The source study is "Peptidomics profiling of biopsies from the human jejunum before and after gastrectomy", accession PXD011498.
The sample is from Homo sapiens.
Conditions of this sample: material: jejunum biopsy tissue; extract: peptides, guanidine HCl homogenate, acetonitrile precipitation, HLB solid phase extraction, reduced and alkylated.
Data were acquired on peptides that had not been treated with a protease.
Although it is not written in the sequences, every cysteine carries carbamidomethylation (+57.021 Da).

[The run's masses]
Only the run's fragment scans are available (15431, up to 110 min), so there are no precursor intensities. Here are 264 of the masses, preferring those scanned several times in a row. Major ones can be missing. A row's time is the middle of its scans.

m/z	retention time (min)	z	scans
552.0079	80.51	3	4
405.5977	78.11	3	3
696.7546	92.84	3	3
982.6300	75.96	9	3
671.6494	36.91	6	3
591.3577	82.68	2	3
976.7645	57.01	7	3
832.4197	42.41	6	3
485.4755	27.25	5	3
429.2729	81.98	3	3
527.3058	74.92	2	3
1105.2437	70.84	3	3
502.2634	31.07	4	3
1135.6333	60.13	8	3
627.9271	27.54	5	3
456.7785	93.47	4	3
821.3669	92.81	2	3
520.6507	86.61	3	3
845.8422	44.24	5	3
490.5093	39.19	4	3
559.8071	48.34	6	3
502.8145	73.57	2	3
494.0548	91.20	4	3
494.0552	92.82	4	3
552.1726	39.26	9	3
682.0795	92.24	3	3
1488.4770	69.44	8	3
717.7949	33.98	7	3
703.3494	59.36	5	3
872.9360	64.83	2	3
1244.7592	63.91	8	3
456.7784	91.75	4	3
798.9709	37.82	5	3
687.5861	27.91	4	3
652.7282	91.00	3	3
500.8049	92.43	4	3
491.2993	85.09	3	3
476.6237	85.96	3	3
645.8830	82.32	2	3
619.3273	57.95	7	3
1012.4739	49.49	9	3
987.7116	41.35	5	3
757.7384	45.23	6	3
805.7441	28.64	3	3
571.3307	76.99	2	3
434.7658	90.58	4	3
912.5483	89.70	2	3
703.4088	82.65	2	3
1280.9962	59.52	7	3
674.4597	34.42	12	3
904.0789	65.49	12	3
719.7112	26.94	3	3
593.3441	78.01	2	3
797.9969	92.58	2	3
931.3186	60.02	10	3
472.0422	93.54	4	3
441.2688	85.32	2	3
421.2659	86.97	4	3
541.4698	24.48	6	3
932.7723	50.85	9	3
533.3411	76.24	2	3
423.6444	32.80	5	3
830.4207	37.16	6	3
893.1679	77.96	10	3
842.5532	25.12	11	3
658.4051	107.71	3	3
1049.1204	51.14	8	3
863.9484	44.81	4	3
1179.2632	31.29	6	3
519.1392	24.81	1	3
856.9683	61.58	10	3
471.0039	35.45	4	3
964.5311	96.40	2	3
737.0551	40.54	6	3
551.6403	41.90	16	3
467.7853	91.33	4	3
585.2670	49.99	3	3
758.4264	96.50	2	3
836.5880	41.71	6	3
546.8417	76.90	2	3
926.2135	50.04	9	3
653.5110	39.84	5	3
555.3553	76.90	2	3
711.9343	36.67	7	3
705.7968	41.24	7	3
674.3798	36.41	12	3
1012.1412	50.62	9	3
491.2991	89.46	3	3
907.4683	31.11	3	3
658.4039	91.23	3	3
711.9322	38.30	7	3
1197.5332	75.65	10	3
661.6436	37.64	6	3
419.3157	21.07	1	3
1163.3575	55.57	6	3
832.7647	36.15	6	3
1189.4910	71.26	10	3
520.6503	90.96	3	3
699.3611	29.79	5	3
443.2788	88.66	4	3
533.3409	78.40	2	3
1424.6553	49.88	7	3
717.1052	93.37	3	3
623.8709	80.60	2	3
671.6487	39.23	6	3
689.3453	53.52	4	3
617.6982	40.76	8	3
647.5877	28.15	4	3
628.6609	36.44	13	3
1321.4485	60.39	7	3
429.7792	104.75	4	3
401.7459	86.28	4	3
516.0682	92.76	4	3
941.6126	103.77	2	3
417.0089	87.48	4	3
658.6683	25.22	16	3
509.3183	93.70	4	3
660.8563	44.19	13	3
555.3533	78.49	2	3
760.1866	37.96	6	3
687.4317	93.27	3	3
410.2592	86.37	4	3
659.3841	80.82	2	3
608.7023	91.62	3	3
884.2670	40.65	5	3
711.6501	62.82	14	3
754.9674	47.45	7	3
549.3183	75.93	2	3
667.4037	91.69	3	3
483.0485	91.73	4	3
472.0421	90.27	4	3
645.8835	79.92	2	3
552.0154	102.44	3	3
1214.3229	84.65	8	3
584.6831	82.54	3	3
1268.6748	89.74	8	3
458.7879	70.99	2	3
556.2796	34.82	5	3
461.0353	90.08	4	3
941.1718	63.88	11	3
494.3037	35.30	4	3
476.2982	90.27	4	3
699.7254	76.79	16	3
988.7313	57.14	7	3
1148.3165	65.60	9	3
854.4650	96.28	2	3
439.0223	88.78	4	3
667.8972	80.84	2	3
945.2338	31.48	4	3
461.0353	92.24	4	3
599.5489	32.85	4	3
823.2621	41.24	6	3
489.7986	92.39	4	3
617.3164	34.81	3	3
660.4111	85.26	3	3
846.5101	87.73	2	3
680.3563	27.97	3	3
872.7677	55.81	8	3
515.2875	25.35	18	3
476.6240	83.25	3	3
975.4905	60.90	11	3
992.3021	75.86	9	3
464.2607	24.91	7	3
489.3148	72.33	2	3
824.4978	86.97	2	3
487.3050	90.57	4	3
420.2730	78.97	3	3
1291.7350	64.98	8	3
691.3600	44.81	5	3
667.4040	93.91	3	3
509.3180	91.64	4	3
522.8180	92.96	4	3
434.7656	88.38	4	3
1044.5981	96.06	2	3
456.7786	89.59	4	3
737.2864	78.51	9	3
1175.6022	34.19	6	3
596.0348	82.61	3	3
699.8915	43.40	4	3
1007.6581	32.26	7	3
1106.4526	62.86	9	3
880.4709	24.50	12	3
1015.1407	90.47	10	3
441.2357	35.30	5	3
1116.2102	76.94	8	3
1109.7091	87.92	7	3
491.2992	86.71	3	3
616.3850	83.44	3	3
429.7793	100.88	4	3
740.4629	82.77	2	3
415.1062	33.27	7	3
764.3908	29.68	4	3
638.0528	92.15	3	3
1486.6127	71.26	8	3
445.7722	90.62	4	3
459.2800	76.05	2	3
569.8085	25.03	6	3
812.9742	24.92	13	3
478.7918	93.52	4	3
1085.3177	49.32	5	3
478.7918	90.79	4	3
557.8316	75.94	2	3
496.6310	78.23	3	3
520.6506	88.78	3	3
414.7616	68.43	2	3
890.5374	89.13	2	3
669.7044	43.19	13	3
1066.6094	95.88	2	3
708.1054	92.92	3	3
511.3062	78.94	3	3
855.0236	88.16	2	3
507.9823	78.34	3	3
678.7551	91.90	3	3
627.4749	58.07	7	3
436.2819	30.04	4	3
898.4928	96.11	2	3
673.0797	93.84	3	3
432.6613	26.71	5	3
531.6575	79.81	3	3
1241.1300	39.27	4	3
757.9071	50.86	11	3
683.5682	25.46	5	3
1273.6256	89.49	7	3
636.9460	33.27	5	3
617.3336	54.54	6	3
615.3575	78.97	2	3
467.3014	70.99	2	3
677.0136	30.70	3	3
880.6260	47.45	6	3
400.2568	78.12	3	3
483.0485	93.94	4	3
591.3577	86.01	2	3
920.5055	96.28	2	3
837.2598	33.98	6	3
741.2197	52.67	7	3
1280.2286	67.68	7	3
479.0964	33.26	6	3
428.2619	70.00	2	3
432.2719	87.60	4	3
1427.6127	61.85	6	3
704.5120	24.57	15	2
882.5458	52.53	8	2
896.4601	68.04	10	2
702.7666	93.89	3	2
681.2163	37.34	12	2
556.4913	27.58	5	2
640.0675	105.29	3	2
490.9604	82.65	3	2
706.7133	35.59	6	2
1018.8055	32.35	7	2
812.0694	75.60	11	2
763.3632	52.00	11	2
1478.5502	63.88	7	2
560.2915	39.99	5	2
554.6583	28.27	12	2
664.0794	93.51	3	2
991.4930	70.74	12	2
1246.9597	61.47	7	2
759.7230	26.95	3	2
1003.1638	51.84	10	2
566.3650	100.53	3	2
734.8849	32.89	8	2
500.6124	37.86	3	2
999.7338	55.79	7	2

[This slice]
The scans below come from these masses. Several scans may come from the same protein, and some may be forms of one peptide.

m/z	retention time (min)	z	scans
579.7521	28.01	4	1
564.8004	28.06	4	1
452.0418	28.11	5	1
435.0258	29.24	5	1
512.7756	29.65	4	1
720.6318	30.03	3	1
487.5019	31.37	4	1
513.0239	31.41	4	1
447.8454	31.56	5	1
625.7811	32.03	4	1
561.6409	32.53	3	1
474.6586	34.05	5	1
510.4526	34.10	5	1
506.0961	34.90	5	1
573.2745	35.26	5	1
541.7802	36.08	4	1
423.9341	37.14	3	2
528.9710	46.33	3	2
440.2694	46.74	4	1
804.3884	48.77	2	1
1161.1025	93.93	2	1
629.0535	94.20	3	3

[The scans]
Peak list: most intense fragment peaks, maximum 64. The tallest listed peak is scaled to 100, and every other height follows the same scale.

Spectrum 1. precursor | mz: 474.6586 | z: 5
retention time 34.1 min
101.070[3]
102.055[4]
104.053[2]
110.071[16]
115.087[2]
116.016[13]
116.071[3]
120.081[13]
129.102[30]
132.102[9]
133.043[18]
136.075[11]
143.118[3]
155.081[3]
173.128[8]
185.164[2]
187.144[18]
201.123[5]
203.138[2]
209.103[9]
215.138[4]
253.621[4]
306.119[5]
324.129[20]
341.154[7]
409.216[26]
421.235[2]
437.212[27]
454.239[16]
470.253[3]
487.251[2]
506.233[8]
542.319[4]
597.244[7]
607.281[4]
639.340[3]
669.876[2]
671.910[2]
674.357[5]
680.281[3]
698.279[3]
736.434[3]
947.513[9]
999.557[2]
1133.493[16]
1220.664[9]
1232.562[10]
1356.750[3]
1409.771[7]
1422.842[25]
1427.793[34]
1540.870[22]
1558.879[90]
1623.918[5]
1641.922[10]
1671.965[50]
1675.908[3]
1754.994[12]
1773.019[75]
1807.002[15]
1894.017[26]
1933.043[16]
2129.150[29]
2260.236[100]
Call: HADICTLSEKERQIKKQTAL
Match probability: 99%
Fragment ions:
101.07  imm Q
102.06  imm E
110.07  imm H
132.10  y1
133.04  imm C(cam)
173.13  LS-CO internal
187.14  TL-CO internal
201.12  LS internal
203.14  y2
209.10  b2
215.14  TL internal
306.12  b3-H2O
324.13  b3
409.22  a4
437.21  b4
597.24  b5
671.91  y11 2+
680.28  b6-H2O
736.43  y12 2+
1540.87  y13-H2O
1558.88  y13
1671.97  y14
1754.99  y15-H2O
1773.02  y15
1933.04  y16

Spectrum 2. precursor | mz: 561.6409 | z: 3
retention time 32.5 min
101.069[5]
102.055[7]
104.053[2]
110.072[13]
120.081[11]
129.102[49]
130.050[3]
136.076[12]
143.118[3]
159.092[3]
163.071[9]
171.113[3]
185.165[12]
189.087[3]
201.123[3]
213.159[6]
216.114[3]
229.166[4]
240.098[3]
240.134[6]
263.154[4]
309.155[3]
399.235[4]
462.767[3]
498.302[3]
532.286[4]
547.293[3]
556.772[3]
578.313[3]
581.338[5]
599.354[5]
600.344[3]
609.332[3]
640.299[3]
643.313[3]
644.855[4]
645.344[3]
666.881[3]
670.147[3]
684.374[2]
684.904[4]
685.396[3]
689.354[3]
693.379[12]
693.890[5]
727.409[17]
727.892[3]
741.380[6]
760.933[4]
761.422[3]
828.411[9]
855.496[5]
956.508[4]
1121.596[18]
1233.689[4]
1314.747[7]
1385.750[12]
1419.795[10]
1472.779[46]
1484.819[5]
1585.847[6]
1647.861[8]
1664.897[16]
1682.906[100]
Call: (ac)-SIRVTQKSYKVSTSG
Match probability: 99%
Fragment ions:
101.07  imm Q
102.06  a1
130.05  b1
136.08  imm Y
163.07  y2
399.24  b3
462.77  b8-H2O 2+
498.30  b4
578.31  y6
581.34  b5-H2O
599.35  b5
666.88  b11 2+
727.41  b6
741.38  y7
760.93  b13 2+
828.41  y8
855.50  b7
956.51  y9
1233.69  b10
1314.75  b11-H2O
1419.80  b12
1682.91  prec

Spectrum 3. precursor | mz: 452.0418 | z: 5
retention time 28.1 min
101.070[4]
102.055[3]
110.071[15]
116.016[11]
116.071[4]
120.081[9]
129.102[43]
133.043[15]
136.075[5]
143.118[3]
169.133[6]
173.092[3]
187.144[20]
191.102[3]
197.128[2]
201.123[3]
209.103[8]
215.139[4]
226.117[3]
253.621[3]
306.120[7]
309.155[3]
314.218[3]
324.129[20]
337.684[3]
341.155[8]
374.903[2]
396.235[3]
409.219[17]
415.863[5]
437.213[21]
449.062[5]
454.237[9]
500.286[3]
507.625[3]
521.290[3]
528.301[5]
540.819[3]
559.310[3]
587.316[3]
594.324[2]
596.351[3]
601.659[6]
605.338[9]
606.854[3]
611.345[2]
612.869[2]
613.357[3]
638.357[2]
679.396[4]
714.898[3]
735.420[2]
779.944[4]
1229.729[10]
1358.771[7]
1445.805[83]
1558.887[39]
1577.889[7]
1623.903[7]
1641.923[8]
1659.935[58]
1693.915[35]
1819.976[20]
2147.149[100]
Compared with scan 1, the neutral mass is about 113.08 Da lighter. Recurring here: scan 1's b2, b3 and b4. Shifted by that mass: scan 1's y13 to 1445.81 (y12 here), y14 to 1558.89 (y13 here), y15 to 1659.94 (y14 here), y16 to 1819.98 (y15 here).
Call: HADICTLSEKERQIKKQTA
Match probability: 99%
Fragment ions:
101.07  imm Q
102.06  imm E
110.07  imm H
133.04  imm C(cam)
173.09  y2-H2O
187.14  TL-CO internal
191.10  y2
197.13  TL-H2O internal
201.12  LS internal
209.10  b2
215.14  TL internal
306.12  b3-H2O
324.13  b3
409.22  a4
437.21  b4
606.85  y10-NH3 2+
714.90  y12-NH3 2+
779.94  y13 2+
1229.73  y10
1358.77  y11
1445.81  y12
1558.89  y13
1641.92  y14-H2O
1659.94  y14
1819.98  y15

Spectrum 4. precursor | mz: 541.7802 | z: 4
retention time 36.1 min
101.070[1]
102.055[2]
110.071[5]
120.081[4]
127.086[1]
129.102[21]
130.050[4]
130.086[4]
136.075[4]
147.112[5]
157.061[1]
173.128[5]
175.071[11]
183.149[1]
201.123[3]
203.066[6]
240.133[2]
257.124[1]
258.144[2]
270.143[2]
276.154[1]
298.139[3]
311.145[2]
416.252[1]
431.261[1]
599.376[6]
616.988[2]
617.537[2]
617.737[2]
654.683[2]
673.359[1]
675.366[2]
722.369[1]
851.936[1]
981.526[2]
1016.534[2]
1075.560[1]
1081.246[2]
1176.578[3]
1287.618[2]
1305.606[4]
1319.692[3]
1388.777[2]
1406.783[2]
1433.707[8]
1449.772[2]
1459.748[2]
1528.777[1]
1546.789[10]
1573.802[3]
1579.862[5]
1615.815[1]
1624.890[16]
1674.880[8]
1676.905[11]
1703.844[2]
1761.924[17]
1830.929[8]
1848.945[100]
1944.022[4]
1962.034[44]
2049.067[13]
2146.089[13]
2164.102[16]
Call: DSISSKLKECCEKPLLEK
Match probability: 99%
Fragment ions:
102.06  imm E
129.10  y1-H2O
130.09  y1-NH3
147.11  y1
173.13  SI-CO internal
175.07  a2
201.12  SI internal
203.07  b2
258.14  y2-H2O
276.15  y2
298.14  b3-H2O
416.25  ISSK internal
599.38  y5
616.99  y15 3+
654.68  y16 3+
981.53  y16 2+
1016.53  y8
1176.58  y9
1287.62  y10-H2O
1305.61  y10
1433.71  y11
1528.78  y12-H2O
1546.79  y12
1674.88  y13
1761.92  y14
1830.93  y15-H2O
1848.95  y15
1944.02  y16-H2O
1962.03  y16
2049.07  y17
2164.10  prec

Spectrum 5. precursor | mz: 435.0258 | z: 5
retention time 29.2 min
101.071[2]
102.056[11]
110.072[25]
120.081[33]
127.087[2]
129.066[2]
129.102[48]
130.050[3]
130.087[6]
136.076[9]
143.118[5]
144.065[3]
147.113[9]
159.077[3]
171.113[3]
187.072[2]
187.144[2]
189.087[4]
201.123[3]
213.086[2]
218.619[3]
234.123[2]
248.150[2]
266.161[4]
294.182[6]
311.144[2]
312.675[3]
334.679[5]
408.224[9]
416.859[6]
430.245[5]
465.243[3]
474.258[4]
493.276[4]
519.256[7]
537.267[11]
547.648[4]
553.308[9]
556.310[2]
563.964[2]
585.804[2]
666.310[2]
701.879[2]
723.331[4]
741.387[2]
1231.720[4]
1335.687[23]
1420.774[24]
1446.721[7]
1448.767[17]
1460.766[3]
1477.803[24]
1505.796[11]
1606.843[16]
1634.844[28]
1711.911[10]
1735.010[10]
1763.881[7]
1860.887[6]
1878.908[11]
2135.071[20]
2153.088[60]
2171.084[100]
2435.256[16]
Call: HKSEVAHRFKDLGEENFK
Match probability: 99%
Fragment ions:
102.06  imm E
110.07  imm H
120.08  imm F
129.10  y1-H2O
130.09  y1-NH3
147.11  y1
248.15  b2-H2O
266.16  b2
294.18  y2
408.22  y3
519.26  y4-H2O
537.27  y4
563.96  y14 3+
666.31  y5
723.33  y6
1335.69  b11
1420.77  a12
1448.77  b12
1477.80  a13
1505.80  b13
1606.84  a14
1634.84  b14
1763.88  b15
1860.89  b16-NH3

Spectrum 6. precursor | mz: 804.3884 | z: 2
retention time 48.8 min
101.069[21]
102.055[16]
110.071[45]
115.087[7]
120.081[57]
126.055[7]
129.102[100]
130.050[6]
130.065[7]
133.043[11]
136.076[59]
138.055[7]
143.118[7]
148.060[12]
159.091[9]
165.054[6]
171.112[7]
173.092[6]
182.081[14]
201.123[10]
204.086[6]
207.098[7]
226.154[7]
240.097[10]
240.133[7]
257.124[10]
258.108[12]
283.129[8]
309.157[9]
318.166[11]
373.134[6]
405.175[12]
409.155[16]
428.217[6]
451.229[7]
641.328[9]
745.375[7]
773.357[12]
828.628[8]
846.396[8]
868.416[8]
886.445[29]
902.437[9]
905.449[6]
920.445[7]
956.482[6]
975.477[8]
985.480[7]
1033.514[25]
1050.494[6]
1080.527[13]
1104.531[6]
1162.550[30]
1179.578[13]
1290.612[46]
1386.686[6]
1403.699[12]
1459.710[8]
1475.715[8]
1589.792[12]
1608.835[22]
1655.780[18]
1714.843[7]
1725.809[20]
Call: IKQNCELFEQLGE
Match probability: 99%
Fragment ions:
101.07  imm Q
102.06  imm E
120.08  imm F
130.05  y1-H2O
133.04  imm C(cam)
148.06  y1
318.17  y3
405.18  FEQ internal
428.22  y4-H2O
773.36  b6
886.45  b7
1033.51  b8
1162.55  b9
1290.61  b10
1403.70  b11

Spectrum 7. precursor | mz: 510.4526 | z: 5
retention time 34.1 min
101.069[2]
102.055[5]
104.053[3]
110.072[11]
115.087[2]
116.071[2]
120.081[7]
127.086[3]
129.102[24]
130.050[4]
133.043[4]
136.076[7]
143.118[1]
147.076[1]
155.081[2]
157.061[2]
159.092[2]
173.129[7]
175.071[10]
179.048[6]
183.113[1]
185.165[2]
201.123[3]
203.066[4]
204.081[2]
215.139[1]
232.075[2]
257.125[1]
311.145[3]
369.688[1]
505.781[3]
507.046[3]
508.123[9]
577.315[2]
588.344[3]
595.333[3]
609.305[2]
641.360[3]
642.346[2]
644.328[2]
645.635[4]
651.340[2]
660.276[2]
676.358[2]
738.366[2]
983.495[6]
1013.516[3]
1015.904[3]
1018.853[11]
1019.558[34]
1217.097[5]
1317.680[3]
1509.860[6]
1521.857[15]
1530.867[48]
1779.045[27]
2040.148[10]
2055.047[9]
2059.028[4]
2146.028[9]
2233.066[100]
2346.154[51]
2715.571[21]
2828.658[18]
Relative to scan 4, this peptide measures about 384.13 Da heavier. The peaks in common include scan 4's b2. Shifted by that mass: that scan's y2 to 660.28 (y5 here), y5 to 983.50 (y8 here), y13 to 2059.03 (y16 here), y14 to 2146.03 (y17 here), y15 to 2233.07 (y18 here).
Call: DSISSKLKECCEKPLLEKSHC
Match probability: 90%
Fragment ions:
102.06  imm E
110.07  imm H
133.04  imm C(cam)
175.07  a2
179.05  y1
203.07  b2
507.05  prec-NH3 5+
660.28  y5
983.50  y8
1217.10  y20 2+
2059.03  y16
2146.03  y17
2233.07  y18
2346.15  y19

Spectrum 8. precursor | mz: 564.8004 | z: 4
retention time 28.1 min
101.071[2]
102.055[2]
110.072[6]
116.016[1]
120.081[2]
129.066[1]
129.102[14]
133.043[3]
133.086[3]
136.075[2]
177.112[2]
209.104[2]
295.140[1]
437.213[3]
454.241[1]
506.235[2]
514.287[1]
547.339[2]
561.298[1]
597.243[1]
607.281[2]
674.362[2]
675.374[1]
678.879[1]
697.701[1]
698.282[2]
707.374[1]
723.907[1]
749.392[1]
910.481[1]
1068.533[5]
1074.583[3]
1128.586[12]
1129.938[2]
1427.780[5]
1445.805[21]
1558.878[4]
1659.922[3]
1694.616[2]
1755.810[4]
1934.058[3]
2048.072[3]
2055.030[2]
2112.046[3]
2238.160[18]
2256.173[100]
The same neutral mass as scan 3, at another charge and at about the same time. The peaks in common include that scan's b2, b4, y12, y13 and y14.
Call: HADICTLSEKERQIKKQTA
Match probability: 90%
Fragment ions:
101.07  imm Q
102.06  imm E
110.07  imm H
133.04  imm C(cam)
209.10  b2
437.21  b4
597.24  b5
698.28  b6
910.48  y15 2+
1128.59  prec 2+
1427.78  y12-H2O
1445.81  y12
1558.88  y13
1659.92  y14
2048.07  y17
2256.17  prec

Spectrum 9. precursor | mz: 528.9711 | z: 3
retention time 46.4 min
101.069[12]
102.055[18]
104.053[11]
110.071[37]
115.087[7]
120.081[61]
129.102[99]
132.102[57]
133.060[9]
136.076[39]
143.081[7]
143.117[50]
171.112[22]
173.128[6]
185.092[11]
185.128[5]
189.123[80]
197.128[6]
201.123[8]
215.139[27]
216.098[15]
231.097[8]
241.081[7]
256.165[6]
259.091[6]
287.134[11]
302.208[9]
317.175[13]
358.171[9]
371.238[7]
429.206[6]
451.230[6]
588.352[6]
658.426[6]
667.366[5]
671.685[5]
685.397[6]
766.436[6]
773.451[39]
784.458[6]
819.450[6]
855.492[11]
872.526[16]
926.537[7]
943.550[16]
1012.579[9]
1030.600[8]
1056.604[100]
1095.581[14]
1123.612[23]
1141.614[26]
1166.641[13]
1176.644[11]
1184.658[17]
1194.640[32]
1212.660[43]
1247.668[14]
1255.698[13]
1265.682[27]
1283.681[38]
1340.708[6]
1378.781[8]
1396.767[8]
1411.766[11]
Call: EEGKKLVAASQAALGL
Match probability: 99%
Fragment ions:
102.06  a1
132.10  y1
171.11  y2-H2O
189.12  y2
231.10  a2
241.08  b2-H2O
256.17  AAL internal
259.09  b2
287.13  ASQ internal
302.21  y3
358.17  AASQ internal
667.37  b6-H2O
685.40  b6
766.44  b7-H2O
784.46  b7
855.49  b8
926.54  b9
1123.61  b11-H2O
1141.61  b11
1184.66  a12
1194.64  b12-H2O
1212.66  b12
1255.70  a13
1265.68  b13-H2O
1283.68  b13
1378.78  b14-H2O
1396.77  b14

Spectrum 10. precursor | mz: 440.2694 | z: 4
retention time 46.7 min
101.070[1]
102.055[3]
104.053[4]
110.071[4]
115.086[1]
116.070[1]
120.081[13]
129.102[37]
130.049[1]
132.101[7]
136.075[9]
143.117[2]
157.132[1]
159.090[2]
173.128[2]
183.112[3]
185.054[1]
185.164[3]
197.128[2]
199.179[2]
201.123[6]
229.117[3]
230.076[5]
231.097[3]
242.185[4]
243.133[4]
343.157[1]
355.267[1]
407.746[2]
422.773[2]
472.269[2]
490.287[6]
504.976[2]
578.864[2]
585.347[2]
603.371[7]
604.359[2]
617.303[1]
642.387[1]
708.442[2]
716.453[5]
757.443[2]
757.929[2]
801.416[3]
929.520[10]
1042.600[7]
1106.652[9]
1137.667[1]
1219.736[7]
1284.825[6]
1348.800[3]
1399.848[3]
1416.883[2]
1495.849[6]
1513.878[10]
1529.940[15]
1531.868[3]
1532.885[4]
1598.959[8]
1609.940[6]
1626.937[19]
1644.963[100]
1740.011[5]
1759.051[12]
Call: LDNMKKALKLLKTEL
Match probability: 99%
Fragment ions:
102.06  imm E
104.05  imm M
132.10  y1
201.12  a2
229.12  b2
230.08  DN internal
231.10  TE internal
242.19  LK internal
243.13  y2-H2O
343.16  b3
355.27  LKL internal
422.77  y7 2+
472.27  y4-H2O
490.29  y4
585.35  y5-H2O
603.37  y5
708.44  y12 2+
716.45  y6
801.42  b7
1042.60  b9
1137.67  b10-H2O
1529.94  y13
1598.96  a14
1609.94  b14-NH3
1626.94  b14
1644.96  y14

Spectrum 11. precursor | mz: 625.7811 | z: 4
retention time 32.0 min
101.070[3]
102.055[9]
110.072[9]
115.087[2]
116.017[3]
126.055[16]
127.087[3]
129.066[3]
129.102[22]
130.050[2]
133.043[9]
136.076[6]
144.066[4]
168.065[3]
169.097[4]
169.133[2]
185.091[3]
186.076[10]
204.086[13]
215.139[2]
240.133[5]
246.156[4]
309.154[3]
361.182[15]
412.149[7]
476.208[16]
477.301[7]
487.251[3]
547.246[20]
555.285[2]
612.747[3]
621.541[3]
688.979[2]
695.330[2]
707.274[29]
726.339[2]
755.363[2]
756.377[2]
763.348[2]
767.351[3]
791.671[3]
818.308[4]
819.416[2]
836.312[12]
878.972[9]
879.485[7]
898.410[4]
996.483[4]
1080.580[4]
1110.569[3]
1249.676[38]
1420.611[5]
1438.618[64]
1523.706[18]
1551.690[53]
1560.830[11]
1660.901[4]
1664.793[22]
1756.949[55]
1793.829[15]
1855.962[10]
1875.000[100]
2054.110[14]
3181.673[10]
Call: LTKVHTECCHGDLLECADDRA
Match probability: 90%
Fragment ions:
102.06  imm E
110.07  imm H
133.04  imm C(cam)
215.14  b2
246.16  y2
361.18  y3
476.21  y4
547.25  y5
707.27  y6
767.35  b13-H2O 2+
818.31  y7-H2O
836.31  y7
1420.61  b12-H2O
1438.62  b12
1523.71  a13
1551.69  b13
1664.79  b14
1793.83  b15

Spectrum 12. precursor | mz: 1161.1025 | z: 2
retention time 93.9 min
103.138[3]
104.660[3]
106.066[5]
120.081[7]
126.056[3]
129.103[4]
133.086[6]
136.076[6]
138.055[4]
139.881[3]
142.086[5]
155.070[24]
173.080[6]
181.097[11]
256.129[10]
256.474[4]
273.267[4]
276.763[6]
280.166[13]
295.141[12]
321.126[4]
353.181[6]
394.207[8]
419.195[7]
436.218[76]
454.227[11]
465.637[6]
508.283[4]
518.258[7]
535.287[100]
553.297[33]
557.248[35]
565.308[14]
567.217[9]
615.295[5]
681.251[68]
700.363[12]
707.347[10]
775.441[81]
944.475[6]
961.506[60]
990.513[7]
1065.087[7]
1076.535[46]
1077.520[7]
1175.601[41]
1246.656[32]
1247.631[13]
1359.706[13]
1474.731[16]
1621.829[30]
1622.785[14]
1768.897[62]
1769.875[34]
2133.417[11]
Call: (ac)-VNPTVFFDIAVDGEPLGRVSF
Match probability: 90%
Fragment ions:
120.08  imm F
142.09  b1
256.13  b2
295.14  FF internal
353.18  b3
436.22  b4-H2O
454.23  b4
508.28  y4
535.29  b5-H2O
553.30  b5
565.31  y5
700.36  b6
775.44  y7
944.48  y9-NH3
961.51  y9
1076.54  y10
1175.60  y11
1246.66  y12
1359.71  y13
1474.73  y14
1621.83  y15
1768.90  y16

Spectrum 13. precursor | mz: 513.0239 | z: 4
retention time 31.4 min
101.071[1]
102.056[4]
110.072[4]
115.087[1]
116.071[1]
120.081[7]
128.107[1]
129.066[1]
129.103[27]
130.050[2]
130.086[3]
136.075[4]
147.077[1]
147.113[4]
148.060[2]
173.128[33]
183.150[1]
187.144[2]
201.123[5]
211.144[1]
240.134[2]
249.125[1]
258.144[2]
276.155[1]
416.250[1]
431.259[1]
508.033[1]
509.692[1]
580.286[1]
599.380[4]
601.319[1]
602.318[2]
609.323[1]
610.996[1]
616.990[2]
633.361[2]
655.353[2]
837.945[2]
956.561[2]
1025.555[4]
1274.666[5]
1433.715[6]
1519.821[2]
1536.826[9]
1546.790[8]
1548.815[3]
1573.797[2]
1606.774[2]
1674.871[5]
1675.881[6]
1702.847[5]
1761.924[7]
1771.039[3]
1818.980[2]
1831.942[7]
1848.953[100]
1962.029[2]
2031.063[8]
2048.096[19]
Against scan 4, the neutral mass is about 115.03 Da lighter. The peaks in common include that scan's y5, y11, y12, y13, y14, y15, y15 3+ and y16.
Call: SISSKLKECCEKPLLEK
Match probability: 99%
Fragment ions:
102.06  imm E
129.10  y1-H2O
130.09  y1-NH3
147.11  y1
173.13  a2
183.15  PL-CO internal
201.12  b2
211.14  PL internal
258.14  y2-H2O
276.16  y2
416.25  ISSK internal
599.38  y5
616.99  y15 3+
837.95  y13 2+
1433.72  y11
1546.79  y12
1674.87  y13
1675.88  y13 isotope
1761.92  y14
1831.94  y15-NH3
1848.95  y15
1962.03  y16

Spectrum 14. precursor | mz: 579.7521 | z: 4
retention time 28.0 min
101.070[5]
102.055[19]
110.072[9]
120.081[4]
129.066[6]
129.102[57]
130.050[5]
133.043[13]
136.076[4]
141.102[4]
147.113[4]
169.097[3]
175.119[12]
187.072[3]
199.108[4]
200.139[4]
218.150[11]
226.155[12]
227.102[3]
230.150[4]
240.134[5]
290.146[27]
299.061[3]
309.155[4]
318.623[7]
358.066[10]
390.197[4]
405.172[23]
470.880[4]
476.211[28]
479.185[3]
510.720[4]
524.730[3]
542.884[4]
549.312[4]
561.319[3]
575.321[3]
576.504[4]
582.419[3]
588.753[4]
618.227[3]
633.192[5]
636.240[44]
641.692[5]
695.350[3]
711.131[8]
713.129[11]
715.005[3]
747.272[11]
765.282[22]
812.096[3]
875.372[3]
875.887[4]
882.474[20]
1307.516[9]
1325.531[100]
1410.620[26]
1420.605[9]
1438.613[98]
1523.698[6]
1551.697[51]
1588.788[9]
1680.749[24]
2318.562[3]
Call: TKVHTECCHGDLLECADDR
Match probability: 99%
Fragment ions:
102.06  imm E
110.07  imm H
133.04  imm C(cam)
175.12  y1
187.07  AD internal
230.15  b2
290.15  y2
318.62  y5 2+
405.17  y3
476.21  y4
549.31  b5-H2O
618.23  y5-H2O
636.24  y5
747.27  y6-H2O
765.28  y6
1307.52  b11-H2O
1325.53  b11
1410.62  a12
1420.61  b12-H2O
1438.61  b12
1523.70  a13
1551.70  b13
1680.75  b14

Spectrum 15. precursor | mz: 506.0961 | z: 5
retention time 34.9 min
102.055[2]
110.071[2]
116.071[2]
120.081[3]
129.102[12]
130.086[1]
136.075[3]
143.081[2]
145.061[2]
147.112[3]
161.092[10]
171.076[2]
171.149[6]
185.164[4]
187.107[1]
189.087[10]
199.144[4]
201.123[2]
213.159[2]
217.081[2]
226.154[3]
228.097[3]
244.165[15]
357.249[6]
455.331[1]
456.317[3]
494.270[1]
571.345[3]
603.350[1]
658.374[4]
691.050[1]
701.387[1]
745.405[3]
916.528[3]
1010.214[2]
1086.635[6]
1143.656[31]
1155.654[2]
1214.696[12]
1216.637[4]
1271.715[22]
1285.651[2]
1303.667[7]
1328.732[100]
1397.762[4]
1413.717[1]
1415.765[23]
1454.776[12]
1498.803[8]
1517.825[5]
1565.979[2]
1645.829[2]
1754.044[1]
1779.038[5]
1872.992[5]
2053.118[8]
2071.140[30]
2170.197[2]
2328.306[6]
Call: VVVKKIETRDGKLVSESSDVLPK
Match probability: 90%
Fragment ions:
102.06  imm E
129.10  y1-H2O
130.09  y1-NH3
147.11  y1
171.15  a2
199.14  b2
226.15  y2-H2O
244.17  y2
357.25  y3
455.33  VVKK internal
456.32  y4
571.35  y5
658.37  y6
691.05  b19 3+
745.41  y7
1155.65  y21-H2O 2+
1565.98  b14
2053.12  b19-H2O
2071.14  b19
2170.20  b20
2328.31  y21

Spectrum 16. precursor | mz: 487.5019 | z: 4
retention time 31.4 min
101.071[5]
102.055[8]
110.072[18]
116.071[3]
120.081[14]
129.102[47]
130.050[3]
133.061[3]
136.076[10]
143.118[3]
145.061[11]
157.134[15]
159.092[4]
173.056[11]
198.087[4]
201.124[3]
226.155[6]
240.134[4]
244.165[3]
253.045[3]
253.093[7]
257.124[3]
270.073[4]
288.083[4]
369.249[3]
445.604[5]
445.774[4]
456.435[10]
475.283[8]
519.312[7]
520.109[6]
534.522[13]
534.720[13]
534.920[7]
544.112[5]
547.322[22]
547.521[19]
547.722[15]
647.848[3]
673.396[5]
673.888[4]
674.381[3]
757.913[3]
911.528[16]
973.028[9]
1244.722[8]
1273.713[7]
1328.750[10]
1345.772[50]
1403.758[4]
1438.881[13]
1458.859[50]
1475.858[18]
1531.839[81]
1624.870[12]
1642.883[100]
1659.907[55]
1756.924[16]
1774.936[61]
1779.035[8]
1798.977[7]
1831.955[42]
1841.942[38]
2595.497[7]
Call: DGDQWTLSRKRLSCPK
Match probability: 90%
Fragment ions:
101.07  imm Q
129.10  y1-H2O
145.06  a2
159.09  imm W
173.06  b2
201.12  LS internal
226.16  y2-H2O
244.17  y2
270.07  b3-H2O
288.08  b3
673.40  y11 2+
757.91  y12-NH3 2+
1244.72  y10
1328.75  y11-NH3
1345.77  y11
1531.84  y12
1642.88  y13-NH3
1659.91  y13
1756.92  y14-H2O
1774.94  y14
1831.96  y15

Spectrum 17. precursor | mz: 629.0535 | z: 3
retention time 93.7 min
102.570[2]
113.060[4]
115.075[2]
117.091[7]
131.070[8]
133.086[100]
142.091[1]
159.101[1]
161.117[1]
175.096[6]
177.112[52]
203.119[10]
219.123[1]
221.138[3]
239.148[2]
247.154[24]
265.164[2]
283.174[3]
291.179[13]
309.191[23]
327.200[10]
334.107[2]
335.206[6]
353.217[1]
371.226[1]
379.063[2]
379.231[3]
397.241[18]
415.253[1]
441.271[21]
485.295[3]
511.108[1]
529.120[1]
Call: unassigned

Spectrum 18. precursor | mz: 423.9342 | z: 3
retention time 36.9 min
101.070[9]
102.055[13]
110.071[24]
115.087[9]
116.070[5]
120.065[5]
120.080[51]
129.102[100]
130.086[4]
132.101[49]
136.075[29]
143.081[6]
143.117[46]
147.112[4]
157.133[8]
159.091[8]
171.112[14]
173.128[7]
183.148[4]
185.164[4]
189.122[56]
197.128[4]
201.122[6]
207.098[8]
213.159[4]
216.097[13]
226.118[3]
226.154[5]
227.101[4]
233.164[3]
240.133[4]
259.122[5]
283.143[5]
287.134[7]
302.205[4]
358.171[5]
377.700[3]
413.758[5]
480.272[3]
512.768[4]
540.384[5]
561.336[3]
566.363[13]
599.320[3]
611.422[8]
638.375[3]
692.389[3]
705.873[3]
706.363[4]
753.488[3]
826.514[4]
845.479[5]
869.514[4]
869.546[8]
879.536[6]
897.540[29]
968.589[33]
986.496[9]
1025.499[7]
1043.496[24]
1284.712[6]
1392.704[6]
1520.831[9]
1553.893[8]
Against scan 9, this peptide measures about 315.11 Da lighter. Recurring here: that scan's y1, y2 and y3. Shifted by that mass: scan 9's b8 to 540.38 (b5 here), b9 to 611.42 (b6 here), b11 to 826.51 (b8 here), b12 to 897.54 (b9 here), b13 to 968.59 (b10 here).
Call: KKLVAASQAALGL
Match probability: 99%
Fragment ions:
101.07  imm Q
129.10  b2 2+
132.10  y1
171.11  y2-H2O
189.12  y2
287.13  ASQ internal
302.21  y3
358.17  AASQ internal
413.76  b8 2+
540.38  b5
561.34  b12-NH3 2+
611.42  b6
826.51  b8
879.54  b9-H2O
897.54  b9
968.59  b10

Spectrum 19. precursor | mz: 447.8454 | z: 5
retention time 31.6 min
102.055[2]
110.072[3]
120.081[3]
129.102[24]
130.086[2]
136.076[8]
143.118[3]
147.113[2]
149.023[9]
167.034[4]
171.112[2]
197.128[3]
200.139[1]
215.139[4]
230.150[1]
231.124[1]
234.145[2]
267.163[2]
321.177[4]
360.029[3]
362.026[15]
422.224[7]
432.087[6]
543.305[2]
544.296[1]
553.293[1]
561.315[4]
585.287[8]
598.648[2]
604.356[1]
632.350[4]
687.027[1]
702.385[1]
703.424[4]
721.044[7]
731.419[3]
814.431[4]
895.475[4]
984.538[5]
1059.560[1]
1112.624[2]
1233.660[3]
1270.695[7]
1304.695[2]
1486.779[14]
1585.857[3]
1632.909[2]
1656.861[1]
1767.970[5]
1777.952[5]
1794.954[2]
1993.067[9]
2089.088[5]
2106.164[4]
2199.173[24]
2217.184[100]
Call: ELAKHAVSEGTKAVTKYTSSK
Match probability: 99%
Fragment ions:
102.06  a1
110.07  imm H
129.10  y1-H2O
130.09  y1-NH3
136.08  imm Y
147.11  y1
215.14  a2
234.15  y2
321.18  y3
422.22  y4
561.32  b5-H2O
585.29  y5
598.65  y17 3+
632.35  b6-H2O
702.39  b14-H2O 2+
731.42  b7-H2O
814.43  y7
895.48  y8-H2O
984.54  y9
1112.62  y10
1233.66  b12-H2O
1270.70  y12
1304.70  b13-H2O
1486.78  y14
1585.86  y15
1632.91  b16-H2O
1656.86  y16
1993.07  y19
2089.09  b20
2106.16  y20

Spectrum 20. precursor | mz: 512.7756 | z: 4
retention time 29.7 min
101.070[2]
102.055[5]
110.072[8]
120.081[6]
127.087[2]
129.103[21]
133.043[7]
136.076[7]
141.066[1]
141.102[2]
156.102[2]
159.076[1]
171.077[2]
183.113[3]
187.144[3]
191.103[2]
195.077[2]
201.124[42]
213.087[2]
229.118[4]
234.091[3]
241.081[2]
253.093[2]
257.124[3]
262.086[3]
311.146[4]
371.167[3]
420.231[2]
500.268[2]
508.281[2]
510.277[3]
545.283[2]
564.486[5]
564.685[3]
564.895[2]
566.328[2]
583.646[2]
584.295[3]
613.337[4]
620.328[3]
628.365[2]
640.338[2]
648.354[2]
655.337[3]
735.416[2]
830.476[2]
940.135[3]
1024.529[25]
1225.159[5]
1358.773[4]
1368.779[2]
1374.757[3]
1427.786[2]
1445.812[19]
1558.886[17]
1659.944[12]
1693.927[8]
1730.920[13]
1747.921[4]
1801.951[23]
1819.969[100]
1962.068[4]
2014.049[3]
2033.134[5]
Relative to scan 8, the neutral mass is about 208.10 Da lighter. Recurring here: scan 8's y12, y13 and y14. Shifted by that mass: scan 8's b4 to 229.12 (b2 here).
Call: DICTLSEKERQIKKQTA
Match probability: 90%
Fragment ions:
101.07  imm Q
102.06  imm E
133.04  imm C(cam)
191.10  y2
201.12  a2
229.12  b2
234.09  CT-CO internal
262.09  CT internal
508.28  prec-H2O 4+
830.48  y14 2+
1358.77  y11
1427.79  y12-H2O
1445.81  y12
1558.89  y13
1659.94  y14
1801.95  y15-H2O
1819.97  y15

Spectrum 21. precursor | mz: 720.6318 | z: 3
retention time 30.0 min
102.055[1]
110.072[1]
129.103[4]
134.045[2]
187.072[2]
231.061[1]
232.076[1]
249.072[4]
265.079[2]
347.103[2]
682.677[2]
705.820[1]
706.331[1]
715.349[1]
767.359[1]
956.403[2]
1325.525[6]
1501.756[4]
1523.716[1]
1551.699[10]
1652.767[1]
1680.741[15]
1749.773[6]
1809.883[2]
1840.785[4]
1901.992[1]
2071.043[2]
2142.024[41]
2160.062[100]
Compared with scan 14, the neutral mass is about 156.11 Da lighter. Shared peaks include scan 14's b11, b13 and b14. Moved by the same mass: that scan's y2 to 134.05 (y1 here), y3 to 249.07 (y2 here).
Call: TKVHTECCHGDLLECADD
Match probability: 90%
Fragment ions:
102.06  imm E
110.07  imm H
134.05  y1
231.06  y2-H2O
249.07  y2
347.10  CAD internal
767.36  b13-H2O 2+
956.40  b16 2+
1325.53  b11
1551.70  b13
1680.74  b14
1840.79  b15

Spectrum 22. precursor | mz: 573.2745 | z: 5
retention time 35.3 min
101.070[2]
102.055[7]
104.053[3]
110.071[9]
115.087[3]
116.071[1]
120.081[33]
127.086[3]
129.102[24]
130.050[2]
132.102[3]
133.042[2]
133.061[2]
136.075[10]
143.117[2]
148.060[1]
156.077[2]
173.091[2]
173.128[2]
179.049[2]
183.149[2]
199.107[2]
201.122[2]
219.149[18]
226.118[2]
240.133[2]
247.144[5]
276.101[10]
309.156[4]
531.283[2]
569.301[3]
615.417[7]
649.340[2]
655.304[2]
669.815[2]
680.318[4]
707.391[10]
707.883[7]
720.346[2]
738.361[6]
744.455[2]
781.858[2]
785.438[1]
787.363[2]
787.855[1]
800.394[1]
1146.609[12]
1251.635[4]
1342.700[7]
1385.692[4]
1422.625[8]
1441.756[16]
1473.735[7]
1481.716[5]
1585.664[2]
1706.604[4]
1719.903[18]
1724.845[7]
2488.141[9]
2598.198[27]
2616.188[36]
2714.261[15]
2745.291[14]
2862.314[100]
Call: FVEKCCKADDKETCFAEEGKKLVA
Match probability: 90%
Fragment ions:
102.06  imm E
120.08  imm F
133.04  imm C(cam)
219.15  a2
247.14  b2
615.42  y6
744.46  y7
1251.64  y11
1481.72  y13
1724.85  y15
2598.20  y22-H2O
2616.19  y22

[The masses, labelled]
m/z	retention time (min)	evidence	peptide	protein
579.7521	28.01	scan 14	TKVHTECCHGDLLECADDR	ALB
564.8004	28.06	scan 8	HADICTLSEKERQIKKQTA	ALB
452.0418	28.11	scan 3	HADICTLSEKERQIKKQTA	ALB
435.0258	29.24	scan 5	HKSEVAHRFKDLGEENFK	ALB
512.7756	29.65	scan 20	DICTLSEKERQIKKQTA	ALB
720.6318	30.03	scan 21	TKVHTECCHGDLLECADD	ALB
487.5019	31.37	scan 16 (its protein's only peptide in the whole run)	DGDQWTLSRKRLSCPK	C4A (or a close relative) (rests on one peptide)
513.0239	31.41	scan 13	SISSKLKECCEKPLLEK	ALB
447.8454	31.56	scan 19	ELAKHAVSEGTKAVTKYTSSK	H2BC26 (or a close relative)
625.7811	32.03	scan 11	LTKVHTECCHGDLLECADDRA	ALB
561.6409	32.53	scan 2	(ac)-SIRVTQKSYKVSTSG	KRT8 (or a close relative)
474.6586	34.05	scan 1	HADICTLSEKERQIKKQTAL	ALB
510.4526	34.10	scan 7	DSISSKLKECCEKPLLEKSHC	ALB
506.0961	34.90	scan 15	VVVKKIETRDGKLVSESSDVLPK	KRT8 (or a close relative)
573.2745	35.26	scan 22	FVEKCCKADDKETCFAEEGKKLVA	ALB
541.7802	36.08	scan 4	DSISSKLKECCEKPLLEK	ALB
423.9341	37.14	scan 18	KKLVAASQAALGL	ALB
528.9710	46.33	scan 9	EEGKKLVAASQAALGL	ALB
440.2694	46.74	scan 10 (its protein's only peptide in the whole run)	LDNMKKALKLLKTEL	AGR2 (rests on one peptide)
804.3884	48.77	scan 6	IKQNCELFEQLGE	ALB
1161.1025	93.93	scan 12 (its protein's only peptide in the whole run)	(ac)-VNPTVFFDIAVDGEPLGRVSF	PPIA (rests on one peptide)
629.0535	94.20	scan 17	unknown	-

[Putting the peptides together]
- Scans 1, 3, 4, 5, 6, 7, 8, 9, 11, 13, 14, 18, 20, 21 and 22: 14 peptides of Albumin (ALB, P02768). These scans cover residues 27-44, 262-282, 293-313, 412-424, 534-553 and 578-609 of its 609 residues.
- Scans 2 and 15: 2 peptides of Keratin, type II cytoskeletal 8 (KRT8, P05787). These scans cover residues 2-16 and 461-483 of its 483 residues.